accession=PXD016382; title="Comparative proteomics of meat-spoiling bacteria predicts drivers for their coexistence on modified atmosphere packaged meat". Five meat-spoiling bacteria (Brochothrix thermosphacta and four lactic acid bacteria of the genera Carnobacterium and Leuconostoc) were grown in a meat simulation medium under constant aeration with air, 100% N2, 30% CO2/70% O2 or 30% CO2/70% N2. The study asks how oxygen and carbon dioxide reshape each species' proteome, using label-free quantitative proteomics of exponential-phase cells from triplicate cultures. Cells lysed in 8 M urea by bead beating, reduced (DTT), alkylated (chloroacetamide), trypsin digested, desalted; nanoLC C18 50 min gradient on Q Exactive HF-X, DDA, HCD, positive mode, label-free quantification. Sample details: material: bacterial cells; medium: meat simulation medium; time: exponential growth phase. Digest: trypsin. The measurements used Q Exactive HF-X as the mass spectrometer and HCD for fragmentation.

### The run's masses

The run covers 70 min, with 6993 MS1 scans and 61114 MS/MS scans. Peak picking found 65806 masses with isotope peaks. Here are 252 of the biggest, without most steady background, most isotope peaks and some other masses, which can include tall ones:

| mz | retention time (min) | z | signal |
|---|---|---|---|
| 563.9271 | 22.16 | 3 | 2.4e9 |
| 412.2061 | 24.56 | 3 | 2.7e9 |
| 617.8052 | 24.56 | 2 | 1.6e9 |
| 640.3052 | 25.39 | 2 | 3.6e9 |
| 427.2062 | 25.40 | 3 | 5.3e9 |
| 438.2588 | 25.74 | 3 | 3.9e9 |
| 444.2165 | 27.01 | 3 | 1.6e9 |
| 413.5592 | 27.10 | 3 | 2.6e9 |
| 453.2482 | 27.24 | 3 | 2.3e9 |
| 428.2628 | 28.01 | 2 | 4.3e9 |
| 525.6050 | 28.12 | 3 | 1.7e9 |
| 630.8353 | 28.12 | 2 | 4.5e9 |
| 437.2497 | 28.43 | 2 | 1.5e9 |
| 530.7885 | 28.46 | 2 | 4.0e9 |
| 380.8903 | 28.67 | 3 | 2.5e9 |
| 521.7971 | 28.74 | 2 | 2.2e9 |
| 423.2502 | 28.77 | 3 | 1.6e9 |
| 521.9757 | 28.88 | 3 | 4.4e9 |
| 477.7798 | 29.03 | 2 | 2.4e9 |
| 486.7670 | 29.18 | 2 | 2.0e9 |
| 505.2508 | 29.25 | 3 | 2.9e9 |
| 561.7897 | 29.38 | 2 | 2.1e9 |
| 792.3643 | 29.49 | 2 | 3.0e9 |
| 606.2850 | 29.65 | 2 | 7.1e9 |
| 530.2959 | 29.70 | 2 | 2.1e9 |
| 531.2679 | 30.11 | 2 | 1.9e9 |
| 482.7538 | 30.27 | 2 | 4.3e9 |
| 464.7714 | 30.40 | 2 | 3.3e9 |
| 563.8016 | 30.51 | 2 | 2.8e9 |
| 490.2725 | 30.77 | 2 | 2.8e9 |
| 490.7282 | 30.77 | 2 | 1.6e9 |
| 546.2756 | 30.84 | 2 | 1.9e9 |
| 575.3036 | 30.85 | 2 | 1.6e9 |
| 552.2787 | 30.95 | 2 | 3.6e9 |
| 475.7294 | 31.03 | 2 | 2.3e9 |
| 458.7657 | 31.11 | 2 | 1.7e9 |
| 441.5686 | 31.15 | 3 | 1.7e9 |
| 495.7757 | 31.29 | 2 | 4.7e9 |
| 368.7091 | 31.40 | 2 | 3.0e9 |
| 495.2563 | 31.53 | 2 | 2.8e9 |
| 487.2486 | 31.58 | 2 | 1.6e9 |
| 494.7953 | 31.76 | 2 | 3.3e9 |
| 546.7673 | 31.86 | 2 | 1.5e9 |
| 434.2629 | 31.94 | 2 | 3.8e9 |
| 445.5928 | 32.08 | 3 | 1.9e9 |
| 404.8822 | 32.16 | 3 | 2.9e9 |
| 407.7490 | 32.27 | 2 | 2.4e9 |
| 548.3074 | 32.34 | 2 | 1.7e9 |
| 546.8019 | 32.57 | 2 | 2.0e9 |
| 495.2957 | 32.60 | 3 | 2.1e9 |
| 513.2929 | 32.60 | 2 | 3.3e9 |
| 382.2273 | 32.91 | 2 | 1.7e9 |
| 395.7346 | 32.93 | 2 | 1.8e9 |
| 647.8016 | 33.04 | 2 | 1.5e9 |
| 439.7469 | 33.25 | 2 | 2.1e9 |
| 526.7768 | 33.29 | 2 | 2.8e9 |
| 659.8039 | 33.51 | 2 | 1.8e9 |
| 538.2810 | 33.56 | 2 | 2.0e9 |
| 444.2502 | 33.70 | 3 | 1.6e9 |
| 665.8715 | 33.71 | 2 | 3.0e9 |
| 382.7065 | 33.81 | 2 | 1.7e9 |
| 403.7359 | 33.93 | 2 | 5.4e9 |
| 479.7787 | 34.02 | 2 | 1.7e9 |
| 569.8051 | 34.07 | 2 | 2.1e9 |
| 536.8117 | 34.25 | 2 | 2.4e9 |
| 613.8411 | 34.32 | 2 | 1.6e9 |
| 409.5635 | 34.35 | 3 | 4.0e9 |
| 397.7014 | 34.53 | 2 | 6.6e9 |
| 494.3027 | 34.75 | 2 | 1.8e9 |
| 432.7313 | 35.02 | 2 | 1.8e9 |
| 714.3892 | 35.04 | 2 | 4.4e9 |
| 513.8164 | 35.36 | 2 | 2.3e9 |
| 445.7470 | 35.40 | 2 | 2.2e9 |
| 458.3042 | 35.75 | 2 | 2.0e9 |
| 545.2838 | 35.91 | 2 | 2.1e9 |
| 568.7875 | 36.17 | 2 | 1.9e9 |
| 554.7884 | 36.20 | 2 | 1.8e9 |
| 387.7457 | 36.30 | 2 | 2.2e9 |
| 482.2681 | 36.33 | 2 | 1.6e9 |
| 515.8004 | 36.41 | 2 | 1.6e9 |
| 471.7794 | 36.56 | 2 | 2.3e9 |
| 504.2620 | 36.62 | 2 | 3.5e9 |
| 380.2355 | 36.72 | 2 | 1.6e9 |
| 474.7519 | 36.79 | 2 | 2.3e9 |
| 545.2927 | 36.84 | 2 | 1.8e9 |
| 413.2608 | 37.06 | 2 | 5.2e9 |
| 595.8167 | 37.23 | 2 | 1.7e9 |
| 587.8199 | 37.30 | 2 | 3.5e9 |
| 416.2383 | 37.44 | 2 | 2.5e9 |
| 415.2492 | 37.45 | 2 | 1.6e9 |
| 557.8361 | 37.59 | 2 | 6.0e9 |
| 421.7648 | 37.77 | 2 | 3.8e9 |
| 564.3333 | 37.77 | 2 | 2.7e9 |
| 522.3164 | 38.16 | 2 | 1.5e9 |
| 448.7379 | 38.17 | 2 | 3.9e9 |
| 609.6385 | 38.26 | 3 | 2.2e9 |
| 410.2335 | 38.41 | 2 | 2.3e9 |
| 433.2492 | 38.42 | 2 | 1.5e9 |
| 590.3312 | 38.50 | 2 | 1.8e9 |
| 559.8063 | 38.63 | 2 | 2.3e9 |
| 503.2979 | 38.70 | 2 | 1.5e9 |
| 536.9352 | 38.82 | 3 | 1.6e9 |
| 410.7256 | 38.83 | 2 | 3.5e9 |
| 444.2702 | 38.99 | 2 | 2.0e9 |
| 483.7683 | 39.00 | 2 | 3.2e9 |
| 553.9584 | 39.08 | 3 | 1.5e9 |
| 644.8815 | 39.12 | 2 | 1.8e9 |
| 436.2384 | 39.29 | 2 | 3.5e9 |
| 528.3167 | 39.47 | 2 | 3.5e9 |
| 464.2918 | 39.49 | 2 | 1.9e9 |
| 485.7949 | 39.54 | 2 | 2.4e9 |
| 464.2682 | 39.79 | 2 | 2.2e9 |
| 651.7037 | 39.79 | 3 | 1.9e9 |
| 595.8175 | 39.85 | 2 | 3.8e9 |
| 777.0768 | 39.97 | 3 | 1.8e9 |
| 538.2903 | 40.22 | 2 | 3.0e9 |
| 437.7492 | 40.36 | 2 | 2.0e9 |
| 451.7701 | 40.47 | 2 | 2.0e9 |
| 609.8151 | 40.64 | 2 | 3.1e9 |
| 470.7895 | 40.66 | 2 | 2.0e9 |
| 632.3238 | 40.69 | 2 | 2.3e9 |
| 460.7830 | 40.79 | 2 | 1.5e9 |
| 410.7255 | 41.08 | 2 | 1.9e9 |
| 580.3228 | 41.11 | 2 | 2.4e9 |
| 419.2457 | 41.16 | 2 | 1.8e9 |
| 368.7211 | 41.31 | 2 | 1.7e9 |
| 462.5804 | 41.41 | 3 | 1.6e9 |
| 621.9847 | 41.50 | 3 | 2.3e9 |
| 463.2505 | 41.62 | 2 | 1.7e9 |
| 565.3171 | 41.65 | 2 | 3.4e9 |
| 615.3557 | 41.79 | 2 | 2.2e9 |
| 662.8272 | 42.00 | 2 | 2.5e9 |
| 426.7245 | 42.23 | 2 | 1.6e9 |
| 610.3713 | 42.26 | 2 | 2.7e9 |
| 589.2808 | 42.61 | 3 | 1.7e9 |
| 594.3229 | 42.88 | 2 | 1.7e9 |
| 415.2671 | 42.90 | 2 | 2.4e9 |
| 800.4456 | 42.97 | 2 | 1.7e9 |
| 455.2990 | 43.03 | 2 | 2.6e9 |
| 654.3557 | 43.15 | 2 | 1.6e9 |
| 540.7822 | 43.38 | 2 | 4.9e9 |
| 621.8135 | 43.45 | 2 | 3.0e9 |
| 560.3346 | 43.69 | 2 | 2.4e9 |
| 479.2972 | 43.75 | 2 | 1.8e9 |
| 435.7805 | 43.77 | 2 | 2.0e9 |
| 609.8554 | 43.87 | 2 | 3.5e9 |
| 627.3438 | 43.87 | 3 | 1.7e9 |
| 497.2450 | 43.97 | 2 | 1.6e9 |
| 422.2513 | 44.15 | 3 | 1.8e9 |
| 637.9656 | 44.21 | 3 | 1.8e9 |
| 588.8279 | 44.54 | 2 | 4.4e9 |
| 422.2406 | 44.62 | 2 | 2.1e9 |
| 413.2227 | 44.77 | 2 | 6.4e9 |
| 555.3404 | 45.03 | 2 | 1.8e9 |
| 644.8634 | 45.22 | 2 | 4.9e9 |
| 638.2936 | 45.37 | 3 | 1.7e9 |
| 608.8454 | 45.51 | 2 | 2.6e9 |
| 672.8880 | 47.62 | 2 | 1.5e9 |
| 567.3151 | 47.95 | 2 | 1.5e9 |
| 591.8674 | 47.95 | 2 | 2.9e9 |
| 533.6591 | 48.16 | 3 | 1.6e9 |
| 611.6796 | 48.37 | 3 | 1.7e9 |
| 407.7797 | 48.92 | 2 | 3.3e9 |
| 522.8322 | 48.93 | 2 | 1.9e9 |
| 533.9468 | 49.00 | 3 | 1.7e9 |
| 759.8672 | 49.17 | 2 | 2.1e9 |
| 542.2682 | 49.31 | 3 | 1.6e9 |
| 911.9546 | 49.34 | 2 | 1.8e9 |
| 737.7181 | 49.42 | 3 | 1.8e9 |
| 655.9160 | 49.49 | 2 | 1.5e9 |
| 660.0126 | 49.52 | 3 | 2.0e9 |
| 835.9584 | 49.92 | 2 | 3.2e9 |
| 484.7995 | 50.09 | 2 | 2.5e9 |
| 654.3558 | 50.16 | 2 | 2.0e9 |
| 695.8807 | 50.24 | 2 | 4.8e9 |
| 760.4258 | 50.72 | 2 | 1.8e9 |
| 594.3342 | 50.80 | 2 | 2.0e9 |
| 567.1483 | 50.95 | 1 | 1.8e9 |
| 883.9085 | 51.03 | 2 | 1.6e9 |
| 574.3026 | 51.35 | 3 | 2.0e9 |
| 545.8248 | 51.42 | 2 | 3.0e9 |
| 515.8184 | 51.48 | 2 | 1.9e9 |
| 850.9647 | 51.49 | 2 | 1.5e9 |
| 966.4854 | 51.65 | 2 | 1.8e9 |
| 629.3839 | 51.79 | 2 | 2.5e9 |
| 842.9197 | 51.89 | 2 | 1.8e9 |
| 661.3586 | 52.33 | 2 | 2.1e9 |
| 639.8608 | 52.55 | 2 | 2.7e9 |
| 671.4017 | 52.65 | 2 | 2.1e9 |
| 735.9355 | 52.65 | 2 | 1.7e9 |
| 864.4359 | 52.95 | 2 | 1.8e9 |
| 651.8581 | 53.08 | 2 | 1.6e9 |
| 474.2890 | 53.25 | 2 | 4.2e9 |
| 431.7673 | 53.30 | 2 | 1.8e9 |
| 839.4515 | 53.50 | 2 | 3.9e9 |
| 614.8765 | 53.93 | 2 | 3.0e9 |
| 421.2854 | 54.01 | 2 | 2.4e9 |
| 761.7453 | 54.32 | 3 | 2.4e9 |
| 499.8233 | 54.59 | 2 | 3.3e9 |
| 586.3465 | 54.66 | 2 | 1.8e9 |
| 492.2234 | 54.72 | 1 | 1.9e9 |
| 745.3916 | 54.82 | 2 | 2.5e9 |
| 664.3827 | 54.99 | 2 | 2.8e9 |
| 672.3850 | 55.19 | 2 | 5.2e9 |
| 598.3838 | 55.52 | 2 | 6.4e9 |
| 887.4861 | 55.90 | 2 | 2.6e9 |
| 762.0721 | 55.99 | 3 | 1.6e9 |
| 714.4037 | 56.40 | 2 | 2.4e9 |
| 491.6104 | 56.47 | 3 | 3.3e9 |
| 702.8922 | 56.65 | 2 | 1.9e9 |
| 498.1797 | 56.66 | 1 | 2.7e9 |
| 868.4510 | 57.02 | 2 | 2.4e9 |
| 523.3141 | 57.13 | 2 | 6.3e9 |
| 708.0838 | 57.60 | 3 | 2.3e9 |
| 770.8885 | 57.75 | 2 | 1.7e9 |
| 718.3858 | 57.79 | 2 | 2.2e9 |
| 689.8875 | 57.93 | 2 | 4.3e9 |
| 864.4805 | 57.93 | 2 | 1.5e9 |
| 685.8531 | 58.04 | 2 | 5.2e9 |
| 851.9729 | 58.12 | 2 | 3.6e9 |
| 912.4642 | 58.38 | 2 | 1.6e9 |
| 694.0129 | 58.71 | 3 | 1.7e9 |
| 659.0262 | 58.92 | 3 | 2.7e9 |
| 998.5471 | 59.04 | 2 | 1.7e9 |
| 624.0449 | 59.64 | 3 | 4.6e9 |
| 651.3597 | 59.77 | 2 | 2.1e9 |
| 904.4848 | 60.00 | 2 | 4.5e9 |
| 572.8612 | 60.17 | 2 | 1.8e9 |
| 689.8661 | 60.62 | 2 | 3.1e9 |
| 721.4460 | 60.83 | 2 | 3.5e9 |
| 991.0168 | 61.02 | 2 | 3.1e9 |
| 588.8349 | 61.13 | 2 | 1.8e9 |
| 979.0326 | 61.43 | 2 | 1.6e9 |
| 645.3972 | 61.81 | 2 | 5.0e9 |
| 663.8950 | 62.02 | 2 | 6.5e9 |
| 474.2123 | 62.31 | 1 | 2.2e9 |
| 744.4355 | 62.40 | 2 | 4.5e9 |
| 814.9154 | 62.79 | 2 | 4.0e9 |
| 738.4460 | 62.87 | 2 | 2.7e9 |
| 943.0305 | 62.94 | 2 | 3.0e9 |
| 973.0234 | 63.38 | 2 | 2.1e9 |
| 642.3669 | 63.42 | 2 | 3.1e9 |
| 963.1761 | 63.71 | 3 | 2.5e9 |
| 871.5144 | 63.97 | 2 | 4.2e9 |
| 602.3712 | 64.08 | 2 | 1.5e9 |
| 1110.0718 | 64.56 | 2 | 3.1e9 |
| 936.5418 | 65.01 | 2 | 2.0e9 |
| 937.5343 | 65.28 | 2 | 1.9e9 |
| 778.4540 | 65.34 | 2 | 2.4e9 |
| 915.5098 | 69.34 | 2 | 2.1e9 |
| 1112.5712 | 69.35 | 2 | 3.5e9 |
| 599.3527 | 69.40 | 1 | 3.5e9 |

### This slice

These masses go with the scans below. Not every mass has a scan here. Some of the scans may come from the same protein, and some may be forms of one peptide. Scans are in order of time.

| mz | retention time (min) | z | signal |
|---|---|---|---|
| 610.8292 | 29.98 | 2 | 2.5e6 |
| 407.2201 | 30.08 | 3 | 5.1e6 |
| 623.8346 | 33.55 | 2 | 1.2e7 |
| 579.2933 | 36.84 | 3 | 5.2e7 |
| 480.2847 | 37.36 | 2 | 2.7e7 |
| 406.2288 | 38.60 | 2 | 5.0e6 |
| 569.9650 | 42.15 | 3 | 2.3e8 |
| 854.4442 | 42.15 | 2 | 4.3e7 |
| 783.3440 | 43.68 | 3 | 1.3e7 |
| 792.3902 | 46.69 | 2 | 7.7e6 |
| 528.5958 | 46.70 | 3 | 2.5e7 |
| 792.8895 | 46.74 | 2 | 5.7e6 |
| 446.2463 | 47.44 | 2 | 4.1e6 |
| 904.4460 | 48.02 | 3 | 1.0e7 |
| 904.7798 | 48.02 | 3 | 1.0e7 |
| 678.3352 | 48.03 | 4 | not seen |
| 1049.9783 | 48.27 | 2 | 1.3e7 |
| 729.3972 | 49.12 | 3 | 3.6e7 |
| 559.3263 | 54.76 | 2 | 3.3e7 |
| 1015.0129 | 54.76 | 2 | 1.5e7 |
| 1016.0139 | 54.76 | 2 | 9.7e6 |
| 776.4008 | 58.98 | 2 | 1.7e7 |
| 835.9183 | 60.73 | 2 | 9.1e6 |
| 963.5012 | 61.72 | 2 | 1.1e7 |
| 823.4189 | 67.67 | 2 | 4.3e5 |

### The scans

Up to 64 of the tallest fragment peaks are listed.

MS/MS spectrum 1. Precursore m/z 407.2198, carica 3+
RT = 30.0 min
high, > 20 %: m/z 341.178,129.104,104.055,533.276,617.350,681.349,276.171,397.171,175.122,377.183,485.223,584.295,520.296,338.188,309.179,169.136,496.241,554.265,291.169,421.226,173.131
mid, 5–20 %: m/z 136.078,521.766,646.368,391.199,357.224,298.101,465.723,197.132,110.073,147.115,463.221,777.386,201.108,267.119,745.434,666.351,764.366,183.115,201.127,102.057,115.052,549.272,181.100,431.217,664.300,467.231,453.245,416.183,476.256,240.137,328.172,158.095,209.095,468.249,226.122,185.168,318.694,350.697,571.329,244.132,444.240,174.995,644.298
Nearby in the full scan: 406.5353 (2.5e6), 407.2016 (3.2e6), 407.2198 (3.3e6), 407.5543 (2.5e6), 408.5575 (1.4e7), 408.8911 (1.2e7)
Rank 1: GGSIKLDGTDTR
Probability: 0.90
Protein: ABC transporter ATP-binding protein/permease (MX635_03200, A0AAW8RCQ7)
Interpreted peaks: 115.052 -> b_2, 158.095 -> y_1-NH3, 175.122 -> y_1, 276.171 -> y_2, 391.199 -> y_3, 444.240 -> y_8-H2O(2+), 453.245 -> y_8(2+), 549.272 -> y_5, 664.300 -> y_6, 777.386 -> y_7

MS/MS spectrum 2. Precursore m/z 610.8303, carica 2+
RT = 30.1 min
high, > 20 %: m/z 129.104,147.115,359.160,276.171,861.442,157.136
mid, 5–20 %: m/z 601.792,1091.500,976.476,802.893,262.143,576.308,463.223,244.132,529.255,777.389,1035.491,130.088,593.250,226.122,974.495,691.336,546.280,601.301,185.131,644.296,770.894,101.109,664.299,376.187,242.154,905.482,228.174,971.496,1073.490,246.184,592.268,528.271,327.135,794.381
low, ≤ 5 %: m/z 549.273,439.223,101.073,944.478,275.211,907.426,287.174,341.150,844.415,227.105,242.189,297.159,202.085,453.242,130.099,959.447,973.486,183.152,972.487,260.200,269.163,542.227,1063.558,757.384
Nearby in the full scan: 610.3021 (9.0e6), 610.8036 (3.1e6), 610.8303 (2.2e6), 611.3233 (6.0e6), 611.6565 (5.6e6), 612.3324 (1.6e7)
Rank 1: GGSIKLDGTDTR at M+1
Probability: 0.85
Protein: ABC transporter ATP-binding protein/permease (MX635_03200, A0AAW8RCQ7)
Interpreted peaks: 101.109 -> imm(K), 202.085 -> b_3, 276.171 -> y_2, 297.159 -> b_4-H2O, 453.242 -> y_8(2+), 549.273 -> y_5, 664.299 -> y_6, 777.389 -> y_7, 905.482 -> y_8, 944.478 -> b_10

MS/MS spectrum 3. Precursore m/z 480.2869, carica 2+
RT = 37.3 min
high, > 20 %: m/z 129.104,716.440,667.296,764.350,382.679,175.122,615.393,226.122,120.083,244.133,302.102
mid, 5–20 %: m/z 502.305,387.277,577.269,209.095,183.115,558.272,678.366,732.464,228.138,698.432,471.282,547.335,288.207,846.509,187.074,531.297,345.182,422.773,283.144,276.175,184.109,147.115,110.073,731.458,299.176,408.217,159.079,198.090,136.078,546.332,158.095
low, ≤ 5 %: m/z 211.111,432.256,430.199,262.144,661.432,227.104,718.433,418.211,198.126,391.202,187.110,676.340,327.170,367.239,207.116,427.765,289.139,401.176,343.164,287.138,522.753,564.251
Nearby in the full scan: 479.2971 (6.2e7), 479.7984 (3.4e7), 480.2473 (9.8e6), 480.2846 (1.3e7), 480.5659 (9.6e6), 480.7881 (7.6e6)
Rank 1: DKTLDVLR
Probability: 0.99
Protein: Glycosyltransferase (CKN69_00240, A0A2R7ZXS3)
Interpreted peaks: 158.095 -> y_1-NH3, 175.122 -> y_1, 226.122 -> b_2-H2O, 227.104 -> b_2-NH3, 244.133 -> b_2, 288.207 -> y_2, 327.170 -> b_3-H2O, 345.182 -> b_3, 387.277 -> y_3, 422.773 -> y_7(2+), 471.282 -> prec-H2O(2+), 502.305 -> y_4, 615.393 -> y_5, 698.432 -> y_6-H2O, 716.440 -> y_6

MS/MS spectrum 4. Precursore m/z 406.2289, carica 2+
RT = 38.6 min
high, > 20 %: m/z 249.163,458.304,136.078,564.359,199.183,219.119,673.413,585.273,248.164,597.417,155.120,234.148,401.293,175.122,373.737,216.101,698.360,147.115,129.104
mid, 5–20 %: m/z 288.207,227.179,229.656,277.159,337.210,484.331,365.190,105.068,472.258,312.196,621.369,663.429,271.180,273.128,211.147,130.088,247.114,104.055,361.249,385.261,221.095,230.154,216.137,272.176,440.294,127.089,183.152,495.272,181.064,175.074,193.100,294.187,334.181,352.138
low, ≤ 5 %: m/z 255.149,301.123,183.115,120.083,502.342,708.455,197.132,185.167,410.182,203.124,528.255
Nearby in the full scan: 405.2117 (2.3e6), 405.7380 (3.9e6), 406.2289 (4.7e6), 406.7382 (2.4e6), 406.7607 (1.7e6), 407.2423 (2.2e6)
Rank 1: LLGYMSK
Probability: 0.99
Protein: ABC transporter ATP-binding protein/permease (MX635_03200, A0AAW8RCQ7)
Interpreted peaks: 104.055 -> imm(M), 129.104 -> y_1-H2O, 130.088 -> y_1-NH3, 136.078 -> imm(Y), 147.115 -> y_1, 199.183 -> a_2, 216.137 -> y_2-H2O, 227.179 -> b_2, 234.148 -> y_2, 334.181 -> int LGY, 352.138 -> int GYM, 365.190 -> y_3, 528.255 -> y_4, 585.273 -> y_5, 698.360 -> y_6

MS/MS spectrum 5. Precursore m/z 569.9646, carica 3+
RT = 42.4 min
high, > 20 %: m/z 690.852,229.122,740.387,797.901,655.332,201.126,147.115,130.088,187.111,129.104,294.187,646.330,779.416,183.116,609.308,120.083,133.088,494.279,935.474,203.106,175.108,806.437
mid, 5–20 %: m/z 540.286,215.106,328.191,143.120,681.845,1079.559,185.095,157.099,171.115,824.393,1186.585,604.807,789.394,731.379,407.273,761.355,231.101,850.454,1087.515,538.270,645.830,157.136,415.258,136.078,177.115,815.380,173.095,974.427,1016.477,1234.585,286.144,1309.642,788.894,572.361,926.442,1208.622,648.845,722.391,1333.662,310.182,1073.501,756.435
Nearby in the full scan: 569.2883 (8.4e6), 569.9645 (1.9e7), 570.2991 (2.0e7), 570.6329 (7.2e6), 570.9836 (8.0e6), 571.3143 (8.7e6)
Rank 1: LDVATEGTDRNELFK
Probability: 0.99
Protein: Aspartyl/glutamyl-tRNA(Asn/Gln) amidotransferase subunit C (gatC, A0A2R7ZYR5)
Interpreted peaks: 120.083 -> imm(F), 129.104 -> y_1-H2O, 130.088 -> y_1-NH3, 143.120 -> int VA-CO, 147.115 -> y_1, 171.115 -> int VA, 173.095 -> int AT, 187.111 -> int DV-CO, 201.126 -> a_2, 203.106 -> int TE-CO, 215.106 -> int DV, 229.122 -> b_2, 231.101 -> int TE, 286.144 -> int DVA, 294.187 -> y_2, 310.182 -> b_3-H2O, 328.191 -> b_3, 407.273 -> y_3, 540.286 -> y_9(2+), 604.807 -> y_10(2+), 646.330 -> y_11-H2O(2+), 655.332 -> y_11(2+), 681.845 -> y_12-H2O(2+), 690.852 -> y_12(2+), 731.379 -> y_13-H2O(2+), 740.387 -> y_13(2+), 788.894 -> y_14-H2O(2+), 789.394 -> y_14-NH3(2+), 797.901 -> y_14(2+), 1079.559 -> y_9

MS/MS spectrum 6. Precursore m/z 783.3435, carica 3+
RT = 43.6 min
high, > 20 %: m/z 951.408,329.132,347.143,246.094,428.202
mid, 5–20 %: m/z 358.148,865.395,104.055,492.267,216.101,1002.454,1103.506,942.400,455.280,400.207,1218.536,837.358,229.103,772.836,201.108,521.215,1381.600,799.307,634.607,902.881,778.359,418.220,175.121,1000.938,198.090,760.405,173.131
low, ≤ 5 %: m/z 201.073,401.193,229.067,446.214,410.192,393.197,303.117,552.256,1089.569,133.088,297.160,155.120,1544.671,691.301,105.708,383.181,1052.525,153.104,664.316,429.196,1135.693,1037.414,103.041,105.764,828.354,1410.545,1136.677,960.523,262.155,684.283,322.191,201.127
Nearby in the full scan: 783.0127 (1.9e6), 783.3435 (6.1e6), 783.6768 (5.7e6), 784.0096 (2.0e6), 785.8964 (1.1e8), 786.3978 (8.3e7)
Rank 1: MNTVPMEYYDTHSNGDVMSR at M+1
Probability: 0.99
Protein: ABC transporter ATP-binding protein/permease (MX635_03200, A0AAW8RCQ7)
Interpreted peaks: 104.055 -> imm(M), 173.131 -> int TV-CO, 175.121 -> y_1, 198.090 -> int NT-H2O, 201.108 -> int PM-CO, 201.127 -> int TV, 216.101 -> int NT, 229.067 -> b_2-NH3, 229.103 -> int PM, 246.094 -> b_2, 262.155 -> y_2, 329.132 -> b_3-H2O, 347.143 -> b_3, 358.148 -> int PME, 393.197 -> y_3, 418.220 -> a_4, 428.202 -> b_4-H2O, 446.214 -> b_4, 492.267 -> y_4, 521.215 -> int PMEY, 552.256 -> y_10(2+), 664.316 -> y_6, 684.283 -> int PMEYY, 691.301 -> y_12(2+), 772.836 -> y_13(2+), 778.359 -> y_7, 799.307 -> int PMEYYD, 828.354 -> y_14-H2O(2+), 837.358 -> y_14(2+), 865.395 -> y_8, 902.881 -> y_15(2+), 942.400 -> y_16-H2O(2+), 951.408 -> y_16(2+), 1000.938 -> y_17(2+), 1002.454 -> y_9, 1103.506 -> y_10, 1218.536 -> y_11, 1381.600 -> y_12, 1544.671 -> y_13

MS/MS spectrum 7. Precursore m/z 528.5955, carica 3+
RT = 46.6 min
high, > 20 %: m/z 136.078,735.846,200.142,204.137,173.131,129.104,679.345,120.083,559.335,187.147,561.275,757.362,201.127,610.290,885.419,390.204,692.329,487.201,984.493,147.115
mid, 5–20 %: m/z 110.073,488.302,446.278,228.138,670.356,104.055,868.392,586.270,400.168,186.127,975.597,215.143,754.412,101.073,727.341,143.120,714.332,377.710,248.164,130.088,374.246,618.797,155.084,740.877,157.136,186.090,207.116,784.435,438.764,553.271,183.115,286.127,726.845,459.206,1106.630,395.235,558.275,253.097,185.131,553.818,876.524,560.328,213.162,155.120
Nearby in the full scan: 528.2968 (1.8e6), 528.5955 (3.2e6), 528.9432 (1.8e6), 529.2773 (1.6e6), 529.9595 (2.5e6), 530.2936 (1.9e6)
Rank 1: ISFDHVQFGYGEGK
Probability: 0.99
Protein: ABC transporter ATP-binding protein/permease (MX635_03200, A0AAW8RCQ7)
Interpreted peaks: 101.073 -> imm(Q), 110.073 -> imm(H), 120.083 -> imm(F), 129.104 -> y_1-H2O, 130.088 -> y_1-NH3, 136.078 -> imm(Y), 147.115 -> y_1, 173.131 -> a_2, 183.115 -> b_2-H2O, 186.127 -> y_2-H2O, 200.142 -> int VQ-CO, 201.127 -> b_2, 204.137 -> y_2, 228.138 -> int VQ, 253.097 -> int DH, 390.204 -> y_4, 400.168 -> int FDH, 487.201 -> int SFDH, 553.271 -> y_5, 561.275 -> y_10(2+), 610.290 -> y_6, 618.797 -> y_11(2+), 692.329 -> y_12(2+), 726.845 -> y_13-H2O(2+), 727.341 -> y_13-NH3(2+), 735.846 -> y_13(2+), 757.362 -> y_7, 868.392 -> y_8-NH3, 885.419 -> y_8, 984.493 -> y_9
Apparently also in the isolation window: LYLHHVLVMPGYQGQGLGK, charge 4, m/z 528.29; its peaks: 374.246 -> y_4, 876.524 -> b_7, 975.597 -> b_8, 1106.630 -> b_9

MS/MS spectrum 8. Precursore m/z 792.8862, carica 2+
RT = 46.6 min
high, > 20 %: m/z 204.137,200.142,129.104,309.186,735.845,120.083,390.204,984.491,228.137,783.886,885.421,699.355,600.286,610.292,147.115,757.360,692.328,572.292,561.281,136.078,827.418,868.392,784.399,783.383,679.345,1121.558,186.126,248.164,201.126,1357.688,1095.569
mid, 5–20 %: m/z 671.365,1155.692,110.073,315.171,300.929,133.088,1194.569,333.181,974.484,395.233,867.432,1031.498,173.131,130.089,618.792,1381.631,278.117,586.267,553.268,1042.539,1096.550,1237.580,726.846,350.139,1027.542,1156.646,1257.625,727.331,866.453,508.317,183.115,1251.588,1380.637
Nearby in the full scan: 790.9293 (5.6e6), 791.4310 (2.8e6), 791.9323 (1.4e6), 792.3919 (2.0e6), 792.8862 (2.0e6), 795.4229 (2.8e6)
Rank 1: ISFDHVQFGYGEGK at M+1
Probability: 0.99
Protein: ABC transporter ATP-binding protein/permease (MX635_03200, A0AAW8RCQ7)
Interpreted peaks: 110.073 -> imm(H), 120.083 -> imm(F), 129.104 -> y_1-H2O, 130.089 -> y_1-NH3, 136.078 -> imm(Y), 147.115 -> y_1, 173.131 -> a_2, 183.115 -> b_2-H2O, 186.126 -> y_2-H2O, 200.142 -> int VQ-CO, 201.126 -> b_2, 204.137 -> y_2, 228.137 -> int VQ, 278.117 -> int GYG, 315.171 -> y_3-H2O, 333.181 -> y_3, 350.139 -> int SFD, 390.204 -> y_4, 553.268 -> y_5, 561.281 -> y_10(2+), 572.292 -> a_5, 600.286 -> b_5, 610.292 -> y_6, 618.792 -> y_11(2+), 692.328 -> y_12(2+), 699.355 -> b_6, 726.846 -> y_13-H2O(2+), 727.331 -> y_13-NH3(2+), 735.845 -> y_13(2+), 757.360 -> y_7, 783.383 -> prec-H2O(2+), 783.886 -> prec-H2O(2+) 13C, 827.418 -> b_7, 868.392 -> y_8-NH3, 885.421 -> y_8, 974.484 -> b_8, 984.491 -> y_9, 1031.498 -> b_9, 1121.558 -> y_10, 1194.569 -> b_10, 1251.588 -> b_11, 1380.637 -> b_12, 1381.631 -> b_12 13C

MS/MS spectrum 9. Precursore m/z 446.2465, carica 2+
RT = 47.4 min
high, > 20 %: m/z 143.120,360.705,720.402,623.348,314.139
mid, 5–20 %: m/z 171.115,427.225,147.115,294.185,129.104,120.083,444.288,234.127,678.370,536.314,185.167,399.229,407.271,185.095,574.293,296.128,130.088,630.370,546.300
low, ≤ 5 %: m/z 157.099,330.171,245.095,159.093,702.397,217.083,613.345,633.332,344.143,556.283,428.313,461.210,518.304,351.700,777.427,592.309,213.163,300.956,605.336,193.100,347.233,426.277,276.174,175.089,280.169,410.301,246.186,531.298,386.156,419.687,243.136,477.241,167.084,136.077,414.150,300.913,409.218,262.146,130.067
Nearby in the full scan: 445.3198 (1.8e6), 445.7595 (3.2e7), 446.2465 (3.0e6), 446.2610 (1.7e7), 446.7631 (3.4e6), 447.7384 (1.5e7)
Rank 1: NFWPTVK
Probability: 0.90
Protein: ABC transporter ATP-binding protein/permease (MX635_03200, A0AAW8RCQ7)
Interpreted peaks: 120.083 -> imm(F), 129.104 -> y_1-H2O, 130.088 -> y_1-NH3, 147.115 -> y_1, 159.093 -> imm(W), 234.127 -> a_2, 245.095 -> b_2-NH3, 246.186 -> y_2, 347.233 -> y_3, 426.277 -> y_4-H2O, 444.288 -> y_4, 613.345 -> y_5-NH3, 630.370 -> y_5

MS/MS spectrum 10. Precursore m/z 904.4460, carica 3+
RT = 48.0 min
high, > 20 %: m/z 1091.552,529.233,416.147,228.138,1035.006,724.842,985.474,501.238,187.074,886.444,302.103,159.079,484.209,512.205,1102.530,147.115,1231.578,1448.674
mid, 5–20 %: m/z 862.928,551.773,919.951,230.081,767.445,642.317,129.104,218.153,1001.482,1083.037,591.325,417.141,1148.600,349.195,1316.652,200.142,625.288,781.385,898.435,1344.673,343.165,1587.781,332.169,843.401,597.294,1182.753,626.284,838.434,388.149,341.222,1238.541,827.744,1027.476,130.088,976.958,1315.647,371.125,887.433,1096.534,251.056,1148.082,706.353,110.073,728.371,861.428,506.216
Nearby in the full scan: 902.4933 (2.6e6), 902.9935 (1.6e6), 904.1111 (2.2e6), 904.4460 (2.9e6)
Rank 1: DADNIIVMNHGSVIETGTHDELMAK at M+1
Probability: 0.99
Protein: ABC transporter ATP-binding protein/permease (MX635_03200, A0AAW8RCQ7)
Interpreted peaks: 110.073 -> imm(H), 129.104 -> y_1-H2O, 130.088 -> y_1-NH3, 147.115 -> y_1, 159.079 -> a_2, 187.074 -> b_2, 200.142 -> y_2-H2O, 218.153 -> y_2, 228.138 -> int NI, 230.081 -> int DN, 302.103 -> b_3, 332.169 -> y_3-NH3, 341.222 -> int NII, 343.165 -> int DNI, 349.195 -> y_3, 388.149 -> a_4, 416.147 -> b_4, 501.238 -> a_5, 512.205 -> b_5-NH3, 529.233 -> b_5, 551.773 -> y_10(2+), 591.325 -> y_5, 625.288 -> b_6-NH3, 642.317 -> b_6, 706.353 -> y_6, 862.928 -> y_16(2+), 898.435 -> prec-NH3(3+), 919.951 -> y_17(2+), 976.958 -> y_18-NH3(2+), 985.474 -> y_18(2+), 1001.482 -> y_9, 1035.006 -> y_19(2+), 1083.037 -> y_20-NH3(2+), 1091.552 -> y_20(2+), 1102.530 -> y_10, 1148.082 -> y_21(2+), 1231.578 -> y_11, 1344.673 -> y_12, 1587.781 -> y_15

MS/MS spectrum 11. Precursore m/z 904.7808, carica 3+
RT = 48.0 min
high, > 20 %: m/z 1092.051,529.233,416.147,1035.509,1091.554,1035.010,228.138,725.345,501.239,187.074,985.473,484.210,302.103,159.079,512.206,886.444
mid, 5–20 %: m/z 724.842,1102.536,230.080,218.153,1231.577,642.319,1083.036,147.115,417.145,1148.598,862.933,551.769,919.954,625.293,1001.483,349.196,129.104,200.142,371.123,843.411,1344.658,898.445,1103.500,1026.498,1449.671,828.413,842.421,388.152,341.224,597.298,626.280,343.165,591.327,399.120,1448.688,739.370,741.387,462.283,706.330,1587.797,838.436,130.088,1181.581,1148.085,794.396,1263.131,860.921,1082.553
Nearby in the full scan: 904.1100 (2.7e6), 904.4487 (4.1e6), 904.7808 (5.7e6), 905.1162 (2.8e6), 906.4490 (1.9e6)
Rank 1: DADNIIVMNHGSVIETGTHDELMAK at M+2
Probability: 0.99
Protein: ABC transporter ATP-binding protein/permease (MX635_03200, A0AAW8RCQ7)
Interpreted peaks: 129.104 -> y_1-H2O, 130.088 -> y_1-NH3, 147.115 -> y_1, 159.079 -> a_2, 187.074 -> b_2, 200.142 -> y_2-H2O, 218.153 -> y_2, 228.138 -> int NI, 230.080 -> int DN, 302.103 -> b_3, 341.224 -> int NII, 343.165 -> int DNI, 349.196 -> y_3, 388.152 -> a_4, 399.120 -> b_4-NH3, 416.147 -> b_4, 462.283 -> y_4, 501.239 -> y_9(2+), 512.206 -> b_5-NH3, 529.233 -> b_5, 551.769 -> y_10(2+), 591.327 -> y_5, 625.293 -> b_6-NH3, 642.319 -> b_6, 741.387 -> b_7, 794.396 -> y_15(2+), 843.411 -> y_7, 862.933 -> y_16(2+), 898.445 -> prec-NH3(3+), 919.954 -> y_17(2+), 985.473 -> y_18(2+), 1001.483 -> y_9, 1026.498 -> y_19-NH3(2+), 1035.010 -> y_19(2+), 1035.509 -> y_19(2+) 13C, 1082.553 -> y_20-H2O(2+), 1083.036 -> y_20-NH3(2+), 1091.554 -> y_20(2+), 1092.051 -> y_20(2+) 13C, 1102.536 -> y_10, 1148.085 -> y_21(2+), 1181.581 -> b_22(2+), 1231.577 -> y_11, 1344.658 -> y_12, 1587.797 -> y_15

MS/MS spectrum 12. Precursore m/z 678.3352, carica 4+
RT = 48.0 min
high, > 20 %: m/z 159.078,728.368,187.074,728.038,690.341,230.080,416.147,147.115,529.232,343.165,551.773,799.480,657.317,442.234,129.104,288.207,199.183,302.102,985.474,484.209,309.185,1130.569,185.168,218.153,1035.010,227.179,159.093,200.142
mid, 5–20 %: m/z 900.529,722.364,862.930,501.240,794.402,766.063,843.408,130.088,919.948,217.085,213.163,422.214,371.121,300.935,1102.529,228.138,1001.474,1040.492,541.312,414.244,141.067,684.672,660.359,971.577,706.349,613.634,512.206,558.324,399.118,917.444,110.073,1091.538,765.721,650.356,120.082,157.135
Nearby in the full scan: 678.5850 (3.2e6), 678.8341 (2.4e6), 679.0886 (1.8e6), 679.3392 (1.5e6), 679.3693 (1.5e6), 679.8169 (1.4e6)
Rank 1: DADNIIVMNHGSVIETGTHDELMAK
Probability: 0.99
Protein: ABC transporter ATP-binding protein/permease (MX635_03200, A0AAW8RCQ7)
Interpreted peaks: 110.073 -> imm(H), 129.104 -> y_1-H2O, 130.088 -> y_1-NH3, 147.115 -> y_1, 159.078 -> a_2, 185.168 -> int IV-CO, 187.074 -> b_2, 199.183 -> int II-CO, 200.142 -> y_2-H2O, 213.163 -> int IV, 218.153 -> y_2, 227.179 -> int II, 228.138 -> int NI, 230.080 -> int DN, 302.102 -> b_3, 343.165 -> int DNI, 399.118 -> b_4-NH3, 416.147 -> b_4, 422.214 -> y_7(2+), 501.240 -> y_9(2+), 512.206 -> b_5-NH3, 529.232 -> b_5, 551.773 -> y_10(2+), 613.634 -> y_17(3+), 657.317 -> y_18(3+), 690.341 -> y_19(3+), 706.349 -> y_6, 722.364 -> y_13(2+), 728.038 -> y_20(3+), 728.368 -> y_20(3+) 13C, 765.721 -> y_21(3+), 766.063 -> y_21(3+) 13C, 794.402 -> y_15(2+), 843.408 -> y_7, 862.930 -> y_16(2+), 919.948 -> y_17(2+), 985.474 -> y_18(2+), 1001.474 -> y_9, 1035.010 -> y_19(2+), 1091.538 -> y_20(2+), 1102.529 -> y_10

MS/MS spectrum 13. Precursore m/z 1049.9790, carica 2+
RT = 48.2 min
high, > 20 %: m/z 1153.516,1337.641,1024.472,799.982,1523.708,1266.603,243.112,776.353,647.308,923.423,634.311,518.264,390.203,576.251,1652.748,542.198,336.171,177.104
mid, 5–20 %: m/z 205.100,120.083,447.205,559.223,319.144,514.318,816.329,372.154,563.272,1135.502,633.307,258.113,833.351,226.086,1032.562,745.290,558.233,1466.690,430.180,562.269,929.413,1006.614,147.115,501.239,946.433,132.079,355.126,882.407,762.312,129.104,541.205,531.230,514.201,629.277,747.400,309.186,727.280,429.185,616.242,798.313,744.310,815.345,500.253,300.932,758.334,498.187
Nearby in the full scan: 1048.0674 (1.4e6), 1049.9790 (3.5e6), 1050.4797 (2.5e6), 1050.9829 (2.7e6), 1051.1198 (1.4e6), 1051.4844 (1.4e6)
Rank 1: GFNQEGEAIETFEEQNEK
Probability: 0.99
Protein: ABC transporter ATP-binding protein/permease (MX635_03200, A0AAW8RCQ7)
Interpreted peaks: 120.083 -> imm(F), 129.104 -> y_1-H2O, 147.115 -> y_1, 177.104 -> a_2, 205.100 -> b_2, 243.112 -> int NQ, 258.113 -> int QE, 319.144 -> b_3, 372.154 -> int NQE, 390.203 -> y_3, 430.180 -> b_4-NH3, 447.205 -> b_4, 500.253 -> y_4-H2O, 501.239 -> y_4-NH3, 518.264 -> y_4, 558.233 -> b_5-H2O, 559.223 -> b_5-NH3, 576.251 -> b_5, 616.242 -> b_6-NH3, 647.308 -> y_5, 744.310 -> b_7-H2O, 745.290 -> b_7-NH3, 758.334 -> y_6-H2O, 762.312 -> b_7, 776.353 -> y_6, 815.345 -> b_8-H2O, 816.329 -> b_8-NH3, 833.351 -> b_8, 923.423 -> y_7, 929.413 -> b_9-NH3, 946.433 -> b_9, 1024.472 -> y_8, 1135.502 -> y_9-H2O, 1153.516 -> y_9, 1266.603 -> y_10, 1337.641 -> y_11, 1466.690 -> y_12, 1523.708 -> y_13, 1652.748 -> y_14

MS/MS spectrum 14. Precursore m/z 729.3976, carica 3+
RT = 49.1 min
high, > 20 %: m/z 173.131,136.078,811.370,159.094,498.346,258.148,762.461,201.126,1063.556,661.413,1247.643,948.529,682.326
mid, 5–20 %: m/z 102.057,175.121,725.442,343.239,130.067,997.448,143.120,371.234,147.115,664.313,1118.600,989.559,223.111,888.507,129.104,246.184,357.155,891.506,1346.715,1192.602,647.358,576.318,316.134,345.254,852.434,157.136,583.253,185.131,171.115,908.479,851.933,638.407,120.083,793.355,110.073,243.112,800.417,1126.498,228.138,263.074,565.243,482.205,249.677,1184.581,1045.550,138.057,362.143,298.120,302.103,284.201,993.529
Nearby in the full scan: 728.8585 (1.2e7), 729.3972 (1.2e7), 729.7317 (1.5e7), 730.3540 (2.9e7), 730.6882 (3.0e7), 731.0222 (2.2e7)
Rank 1: SLGLLNNQVEETYSGHVVVK
Probability: 0.99
Protein: ABC transporter ATP-binding protein/permease (MX635_03200, A0AAW8RCQ7)
Interpreted peaks: 102.057 -> imm(E), 110.073 -> imm(H), 129.104 -> y_1-H2O, 136.078 -> imm(Y), 147.115 -> y_1, 173.131 -> y_3(2+), 201.126 -> b_2, 246.184 -> y_2, 258.148 -> b_3, 284.201 -> int LGL, 343.239 -> a_4, 345.254 -> y_3, 357.155 -> int NNQ, 371.234 -> b_4, 638.407 -> y_6, 725.442 -> y_7, 851.933 -> y_15(2+), 852.434 -> y_15(2+) 13C, 888.507 -> y_8, 908.479 -> y_16(2+), 989.559 -> y_9, 993.529 -> y_18(2+), 1118.600 -> y_10, 1247.643 -> y_11, 1346.715 -> y_12

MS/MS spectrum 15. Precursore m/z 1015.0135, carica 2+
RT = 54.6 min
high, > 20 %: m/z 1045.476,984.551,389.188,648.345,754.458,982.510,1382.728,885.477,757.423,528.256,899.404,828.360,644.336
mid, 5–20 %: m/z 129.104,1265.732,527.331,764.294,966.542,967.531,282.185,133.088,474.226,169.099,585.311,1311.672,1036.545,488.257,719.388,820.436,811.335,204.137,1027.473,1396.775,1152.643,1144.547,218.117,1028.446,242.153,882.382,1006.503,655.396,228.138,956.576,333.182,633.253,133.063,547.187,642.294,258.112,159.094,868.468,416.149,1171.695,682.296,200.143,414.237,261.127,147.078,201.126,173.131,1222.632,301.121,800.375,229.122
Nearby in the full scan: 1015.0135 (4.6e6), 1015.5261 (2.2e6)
Rank 1: TEKDGLIQVPAIMDNGEAGA
Probability: 0.99
Protein: Aspartyl/glutamyl-tRNA(Asn/Gln) amidotransferase subunit C (gatC, A0A2R7ZYR5)
Interpreted peaks: 147.078 -> y_2, 218.117 -> y_3, 258.112 -> int GEA, 282.185 -> int PAI, 301.121 -> int NGE, 416.149 -> int DNGE, 474.226 -> b_4, 528.256 -> int PAIMD, 633.253 -> y_7, 644.336 -> b_6, 757.423 -> b_7, 764.294 -> y_8, 885.477 -> b_8, 966.542 -> b_9-H2O, 967.531 -> b_9-NH3, 984.551 -> b_9, 1006.503 -> prec-NH3(2+), 1027.473 -> y_11-H2O, 1028.446 -> y_11-NH3, 1045.476 -> y_11, 1144.547 -> y_12, 1152.643 -> b_11, 1265.732 -> b_12, 1396.775 -> b_13

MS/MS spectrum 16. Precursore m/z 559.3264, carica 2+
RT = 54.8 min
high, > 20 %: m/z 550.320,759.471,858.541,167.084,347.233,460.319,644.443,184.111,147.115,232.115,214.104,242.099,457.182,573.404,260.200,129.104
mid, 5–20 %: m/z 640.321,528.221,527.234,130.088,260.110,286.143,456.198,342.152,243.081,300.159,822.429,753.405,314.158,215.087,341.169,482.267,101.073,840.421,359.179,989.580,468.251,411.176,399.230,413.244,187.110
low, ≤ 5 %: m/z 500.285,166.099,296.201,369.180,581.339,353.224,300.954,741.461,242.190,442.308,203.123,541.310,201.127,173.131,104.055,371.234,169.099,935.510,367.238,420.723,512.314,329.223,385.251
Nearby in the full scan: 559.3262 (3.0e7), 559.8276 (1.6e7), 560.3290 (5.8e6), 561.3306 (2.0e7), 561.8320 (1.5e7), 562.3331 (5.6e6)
Rank 1: QMVDAILSLK
Probability: 0.99
Protein: Glycosyltransferase (CKN69_00240, A0A2R7ZXS3)
Interpreted peaks: 101.073 -> a_1, 104.055 -> imm(M), 129.104 -> y_1-H2O, 130.088 -> y_1-NH3, 147.115 -> y_1, 173.131 -> int LS-CO, 201.127 -> int LS, 232.115 -> a_2, 242.099 -> b_2-H2O, 242.190 -> y_2-H2O, 243.081 -> b_2-NH3, 260.110 -> b_2, 260.200 -> y_2, 286.143 -> int VDA, 300.159 -> int DAI, 329.223 -> y_3-H2O, 341.169 -> b_3-H2O, 342.152 -> b_3-NH3, 347.233 -> y_3, 359.179 -> b_3, 371.234 -> y_7-H2O(2+), 385.251 -> int AILS, 399.230 -> int VDAI, 413.244 -> int DAIL, 442.308 -> y_4-H2O, 456.198 -> b_4-H2O, 457.182 -> b_4-NH3, 460.319 -> y_4, 527.234 -> b_5-H2O, 528.221 -> b_5-NH3, 550.320 -> prec-H2O(2+), 573.404 -> y_5, 640.321 -> b_6-H2O, 644.443 -> y_6, 741.461 -> y_7-H2O, 753.405 -> b_7-H2O, 759.471 -> y_7, 858.541 -> y_8, 989.580 -> y_9

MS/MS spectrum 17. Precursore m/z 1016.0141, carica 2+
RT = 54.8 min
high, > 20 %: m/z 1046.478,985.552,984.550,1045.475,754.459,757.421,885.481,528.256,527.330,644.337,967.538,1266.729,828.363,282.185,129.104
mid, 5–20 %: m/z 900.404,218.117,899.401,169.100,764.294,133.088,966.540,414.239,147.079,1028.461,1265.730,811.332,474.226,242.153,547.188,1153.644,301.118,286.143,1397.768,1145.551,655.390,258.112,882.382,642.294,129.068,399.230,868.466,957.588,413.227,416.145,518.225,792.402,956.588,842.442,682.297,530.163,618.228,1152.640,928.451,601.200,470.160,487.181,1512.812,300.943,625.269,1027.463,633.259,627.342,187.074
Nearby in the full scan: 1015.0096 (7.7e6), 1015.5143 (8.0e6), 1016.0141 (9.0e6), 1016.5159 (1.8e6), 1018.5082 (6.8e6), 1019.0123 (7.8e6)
Rank 1: TEKDGLIQVPAIMDNGEAGA at M+2
Probability: 0.99
Protein: Aspartyl/glutamyl-tRNA(Asn/Gln) amidotransferase subunit C (gatC, A0A2R7ZYR5)
Interpreted peaks: 129.068 -> y_2-H2O, 147.079 -> y_2, 218.117 -> y_3, 258.112 -> int GEA, 282.185 -> int PAI, 286.143 -> int DGL, 301.118 -> int NGE, 399.230 -> int DGLI, 413.227 -> int PAIM, 414.239 -> int KDGL, 416.145 -> int DNGE, 474.226 -> b_4, 518.225 -> y_6, 528.256 -> int PAIMD, 633.259 -> y_7, 644.337 -> b_6, 757.421 -> b_7, 764.294 -> y_8, 885.481 -> b_8, 966.540 -> b_9-H2O, 967.538 -> b_9-H2O 13C, 984.550 -> b_9, 985.552 -> b_9 13C, 1027.463 -> y_11-H2O, 1028.461 -> y_11-H2O 13C, 1045.475 -> y_11, 1046.478 -> y_11 13C, 1152.640 -> b_11, 1153.644 -> b_11 13C, 1265.730 -> b_12, 1266.729 -> b_12 13C

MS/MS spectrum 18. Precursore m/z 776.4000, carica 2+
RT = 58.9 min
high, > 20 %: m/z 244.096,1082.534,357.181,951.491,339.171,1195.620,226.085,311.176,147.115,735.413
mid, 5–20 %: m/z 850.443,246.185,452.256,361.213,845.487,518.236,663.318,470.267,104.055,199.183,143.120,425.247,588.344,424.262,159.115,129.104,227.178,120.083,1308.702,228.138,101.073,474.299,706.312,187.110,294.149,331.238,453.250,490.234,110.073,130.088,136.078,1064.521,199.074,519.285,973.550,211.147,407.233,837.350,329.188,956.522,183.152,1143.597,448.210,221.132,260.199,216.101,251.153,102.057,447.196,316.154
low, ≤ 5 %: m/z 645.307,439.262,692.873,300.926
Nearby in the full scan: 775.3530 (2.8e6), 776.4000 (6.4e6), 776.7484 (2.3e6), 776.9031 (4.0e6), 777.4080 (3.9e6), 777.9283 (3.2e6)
Rank 1: ENLLMTDFNLDVK
Probability: 0.99
Protein: ABC transporter ATP-binding protein/permease (MX635_03200, A0AAW8RCQ7)
Interpreted peaks: 102.057 -> a_1, 104.055 -> imm(M), 120.083 -> imm(F), 129.104 -> y_1-H2O, 130.088 -> y_1-NH3, 147.115 -> y_1, 199.183 -> int LL-CO, 216.101 -> a_2, 226.085 -> b_2-H2O, 227.178 -> int LL, 228.138 -> int NL, 244.096 -> b_2, 246.185 -> y_2, 329.188 -> a_3, 339.171 -> b_3-H2O, 357.181 -> b_3, 361.213 -> y_3, 452.256 -> b_4-H2O, 470.267 -> b_4, 474.299 -> y_4, 490.234 -> int DFNL, 588.344 -> y_5, 735.413 -> y_6, 850.443 -> y_7, 951.491 -> y_8, 1064.521 -> y_9-H2O, 1082.534 -> y_9, 1195.620 -> y_10, 1308.702 -> y_11

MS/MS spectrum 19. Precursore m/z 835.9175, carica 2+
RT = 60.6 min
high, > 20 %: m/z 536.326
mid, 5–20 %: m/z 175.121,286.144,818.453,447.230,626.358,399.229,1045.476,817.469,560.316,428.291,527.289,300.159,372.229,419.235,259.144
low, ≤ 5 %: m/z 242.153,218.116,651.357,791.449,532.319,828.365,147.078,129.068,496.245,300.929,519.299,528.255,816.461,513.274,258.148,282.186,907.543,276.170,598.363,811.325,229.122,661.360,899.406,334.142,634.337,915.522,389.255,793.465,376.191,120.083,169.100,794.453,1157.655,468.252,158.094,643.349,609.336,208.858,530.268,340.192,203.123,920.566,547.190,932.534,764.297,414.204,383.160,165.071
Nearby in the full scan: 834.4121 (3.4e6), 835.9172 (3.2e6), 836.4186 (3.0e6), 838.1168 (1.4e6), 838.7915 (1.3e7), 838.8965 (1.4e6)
Against scan 15, the neutral mass is about 358.19 Da lighter. Shared peaks include scan 15's y_2, y_3, y_8 and y_11. Shifted by that mass: that scan's b_6 to 286.144 (b_3 here), b_7 to 399.229 (b_4 here), b_8 to 527.289 (b_5 here), b_9 to 626.358 (b_6 here), b_11 to 794.453 (b_8 here).
Rank 1: DGLIQVPAIMDNGEAGA
Probability: 0.99
Protein: Aspartyl/glutamyl-tRNA(Asn/Gln) amidotransferase subunit C (gatC, A0A2R7ZYR5)
Interpreted peaks: 129.068 -> y_2-H2O, 147.078 -> y_2, 218.116 -> y_3, 258.148 -> a_3, 286.144 -> b_3, 399.229 -> b_4, 527.289 -> b_5, 598.363 -> a_6, 609.336 -> b_6-NH3, 626.358 -> b_6, 764.297 -> y_8, 794.453 -> b_8, 907.543 -> b_9, 1045.476 -> y_11

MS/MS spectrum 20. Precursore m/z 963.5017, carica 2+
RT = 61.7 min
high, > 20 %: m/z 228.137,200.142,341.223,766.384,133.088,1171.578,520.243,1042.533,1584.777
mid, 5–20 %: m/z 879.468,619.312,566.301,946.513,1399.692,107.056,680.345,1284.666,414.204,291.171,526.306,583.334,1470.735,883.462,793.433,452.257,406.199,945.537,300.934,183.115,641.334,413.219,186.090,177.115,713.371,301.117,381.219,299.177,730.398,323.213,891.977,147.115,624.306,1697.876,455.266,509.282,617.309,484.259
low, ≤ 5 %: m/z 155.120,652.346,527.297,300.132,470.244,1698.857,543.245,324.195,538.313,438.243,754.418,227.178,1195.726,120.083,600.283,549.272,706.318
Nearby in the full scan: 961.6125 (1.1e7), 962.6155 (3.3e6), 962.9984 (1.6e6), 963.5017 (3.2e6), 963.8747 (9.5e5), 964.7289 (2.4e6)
Rank 1: NLINADIEYIFVNDGSK at M+1
Probability: 0.90
Interpreted peaks: 120.083 -> imm(F), 147.115 -> y_1, 186.090 -> int NA, 200.142 -> a_2, 227.178 -> int LI, 228.137 -> b_2, 291.171 -> y_3, 299.177 -> int INA, 301.117 -> int NAD, 323.213 -> b_3-H2O, 324.195 -> b_3-NH3, 341.223 -> b_3, 406.199 -> y_4, 414.204 -> int INAD, 438.243 -> b_4-NH3, 455.266 -> b_4, 509.282 -> b_5-NH3, 520.243 -> y_5, 526.306 -> b_5, 619.312 -> y_6, 624.306 -> b_6-NH3, 641.334 -> b_6, 754.418 -> b_7, 766.384 -> y_7, 879.468 -> y_8, 883.462 -> b_8, 1042.533 -> y_9, 1171.578 -> y_10, 1284.666 -> y_11, 1399.692 -> y_12, 1470.735 -> y_13, 1584.777 -> y_14, 1697.876 -> y_15

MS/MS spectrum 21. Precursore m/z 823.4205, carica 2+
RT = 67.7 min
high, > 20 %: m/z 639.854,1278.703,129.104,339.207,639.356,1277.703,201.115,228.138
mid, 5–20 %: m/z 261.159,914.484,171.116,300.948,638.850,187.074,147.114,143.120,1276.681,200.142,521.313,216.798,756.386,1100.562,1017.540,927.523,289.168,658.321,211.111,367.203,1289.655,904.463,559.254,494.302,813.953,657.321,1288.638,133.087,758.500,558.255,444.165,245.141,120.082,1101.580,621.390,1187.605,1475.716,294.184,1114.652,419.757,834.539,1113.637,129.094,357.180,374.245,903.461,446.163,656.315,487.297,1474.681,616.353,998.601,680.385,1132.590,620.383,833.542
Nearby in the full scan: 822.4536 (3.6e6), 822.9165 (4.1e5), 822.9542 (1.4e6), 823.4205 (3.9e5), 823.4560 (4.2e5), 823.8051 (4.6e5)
Rank 1: VAGETSWSFWSLFK at M+1
Probability: 0.99
Protein: Glycosyltransferase (CKN69_00240, A0A2R7ZXS3)
Interpreted peaks: 120.082 -> imm(F), 129.104 -> y_1-H2O, 143.120 -> a_2, 147.114 -> y_1, 171.116 -> b_2, 200.142 -> a_3, 228.138 -> b_3, 294.184 -> y_2, 357.180 -> b_4, 494.302 -> y_4, 680.385 -> y_5, 914.484 -> y_7, 1100.562 -> y_8, 1187.605 -> y_9, 1288.638 -> y_10

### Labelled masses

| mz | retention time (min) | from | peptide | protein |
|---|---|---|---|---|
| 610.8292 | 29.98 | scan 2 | GGSIKLDGTDTR at M+1 | ABC transporter ATP-binding protein/permease (A0AAW8RCQ7) |
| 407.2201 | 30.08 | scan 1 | GGSIKLDGTDTR | ABC transporter ATP-binding protein/permease (A0AAW8RCQ7) |
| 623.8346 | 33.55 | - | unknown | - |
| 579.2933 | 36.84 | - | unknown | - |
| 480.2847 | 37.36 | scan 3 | DKTLDVLR | Glycosyltransferase (A0A2R7ZXS3) |
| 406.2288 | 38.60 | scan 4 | LLGYMSK | ABC transporter ATP-binding protein/permease (A0AAW8RCQ7) |
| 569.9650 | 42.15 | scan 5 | LDVATEGTDRNELFK | gatC |
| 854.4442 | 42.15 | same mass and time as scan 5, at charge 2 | LDVATEGTDRNELFK | gatC |
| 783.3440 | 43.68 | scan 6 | MNTVPMEYYDTHSNGDVMSR at M+1 | ABC transporter ATP-binding protein/permease (A0AAW8RCQ7) |
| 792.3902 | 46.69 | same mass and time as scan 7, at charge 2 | ISFDHVQFGYGEGK | ABC transporter ATP-binding protein/permease (A0AAW8RCQ7) |
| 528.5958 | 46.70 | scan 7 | ISFDHVQFGYGEGK | ABC transporter ATP-binding protein/permease (A0AAW8RCQ7) |
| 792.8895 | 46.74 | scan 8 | ISFDHVQFGYGEGK at M+1 | ABC transporter ATP-binding protein/permease (A0AAW8RCQ7) |
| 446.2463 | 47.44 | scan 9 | NFWPTVK | ABC transporter ATP-binding protein/permease (A0AAW8RCQ7) |
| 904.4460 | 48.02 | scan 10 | DADNIIVMNHGSVIETGTHDELMAK at M+1 | ABC transporter ATP-binding protein/permease (A0AAW8RCQ7) |
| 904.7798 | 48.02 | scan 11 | DADNIIVMNHGSVIETGTHDELMAK at M+2 | ABC transporter ATP-binding protein/permease (A0AAW8RCQ7) |
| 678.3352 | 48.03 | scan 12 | DADNIIVMNHGSVIETGTHDELMAK | ABC transporter ATP-binding protein/permease (A0AAW8RCQ7) |
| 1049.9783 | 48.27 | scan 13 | GFNQEGEAIETFEEQNEK | ABC transporter ATP-binding protein/permease (A0AAW8RCQ7) |
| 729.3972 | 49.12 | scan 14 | SLGLLNNQVEETYSGHVVVK | ABC transporter ATP-binding protein/permease (A0AAW8RCQ7) |
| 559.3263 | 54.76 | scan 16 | QMVDAILSLK | Glycosyltransferase (A0A2R7ZXS3) |
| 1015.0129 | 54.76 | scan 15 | TEKDGLIQVPAIMDNGEAGA | gatC |
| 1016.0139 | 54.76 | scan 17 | TEKDGLIQVPAIMDNGEAGA at M+2 | gatC |
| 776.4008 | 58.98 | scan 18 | ENLLMTDFNLDVK | ABC transporter ATP-binding protein/permease (A0AAW8RCQ7) |
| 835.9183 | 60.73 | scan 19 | DGLIQVPAIMDNGEAGA | gatC |
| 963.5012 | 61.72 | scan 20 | NLINADIEYIFVNDGSK at M+1 | - |
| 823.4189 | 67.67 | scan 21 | VAGETSWSFWSLFK at M+1 | Glycosyltransferase (A0A2R7ZXS3) |

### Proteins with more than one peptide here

- Scans 1, 2, 4, 6, 7, 8, 9, 10, 11, 12, 13, 14 and 18: 9 peptides of ABC transporter ATP-binding protein/permease (MX635_03200, A0AAW8RCQ7). These scans cover residues 32-38, 40-46, 150-169, 241-278, 386-412, 442-453 and 589-613 of its 631 residues.
- Scans 3, 16 and 21: 3 peptides of Glycosyltransferase (CKN69_00240, A0A2R7ZXS3). These scans cover residues 50-57, 169-178 and 206-219 of its 316 residues.
- Scans 5, 15, 17 and 19: 3 peptides of Aspartyl/glutamyl-tRNA(Asn/Gln) amidotransferase subunit C (gatC, A0A2R7ZYR5). These scans cover residues 64-78 and 82-101 of its 101 residues.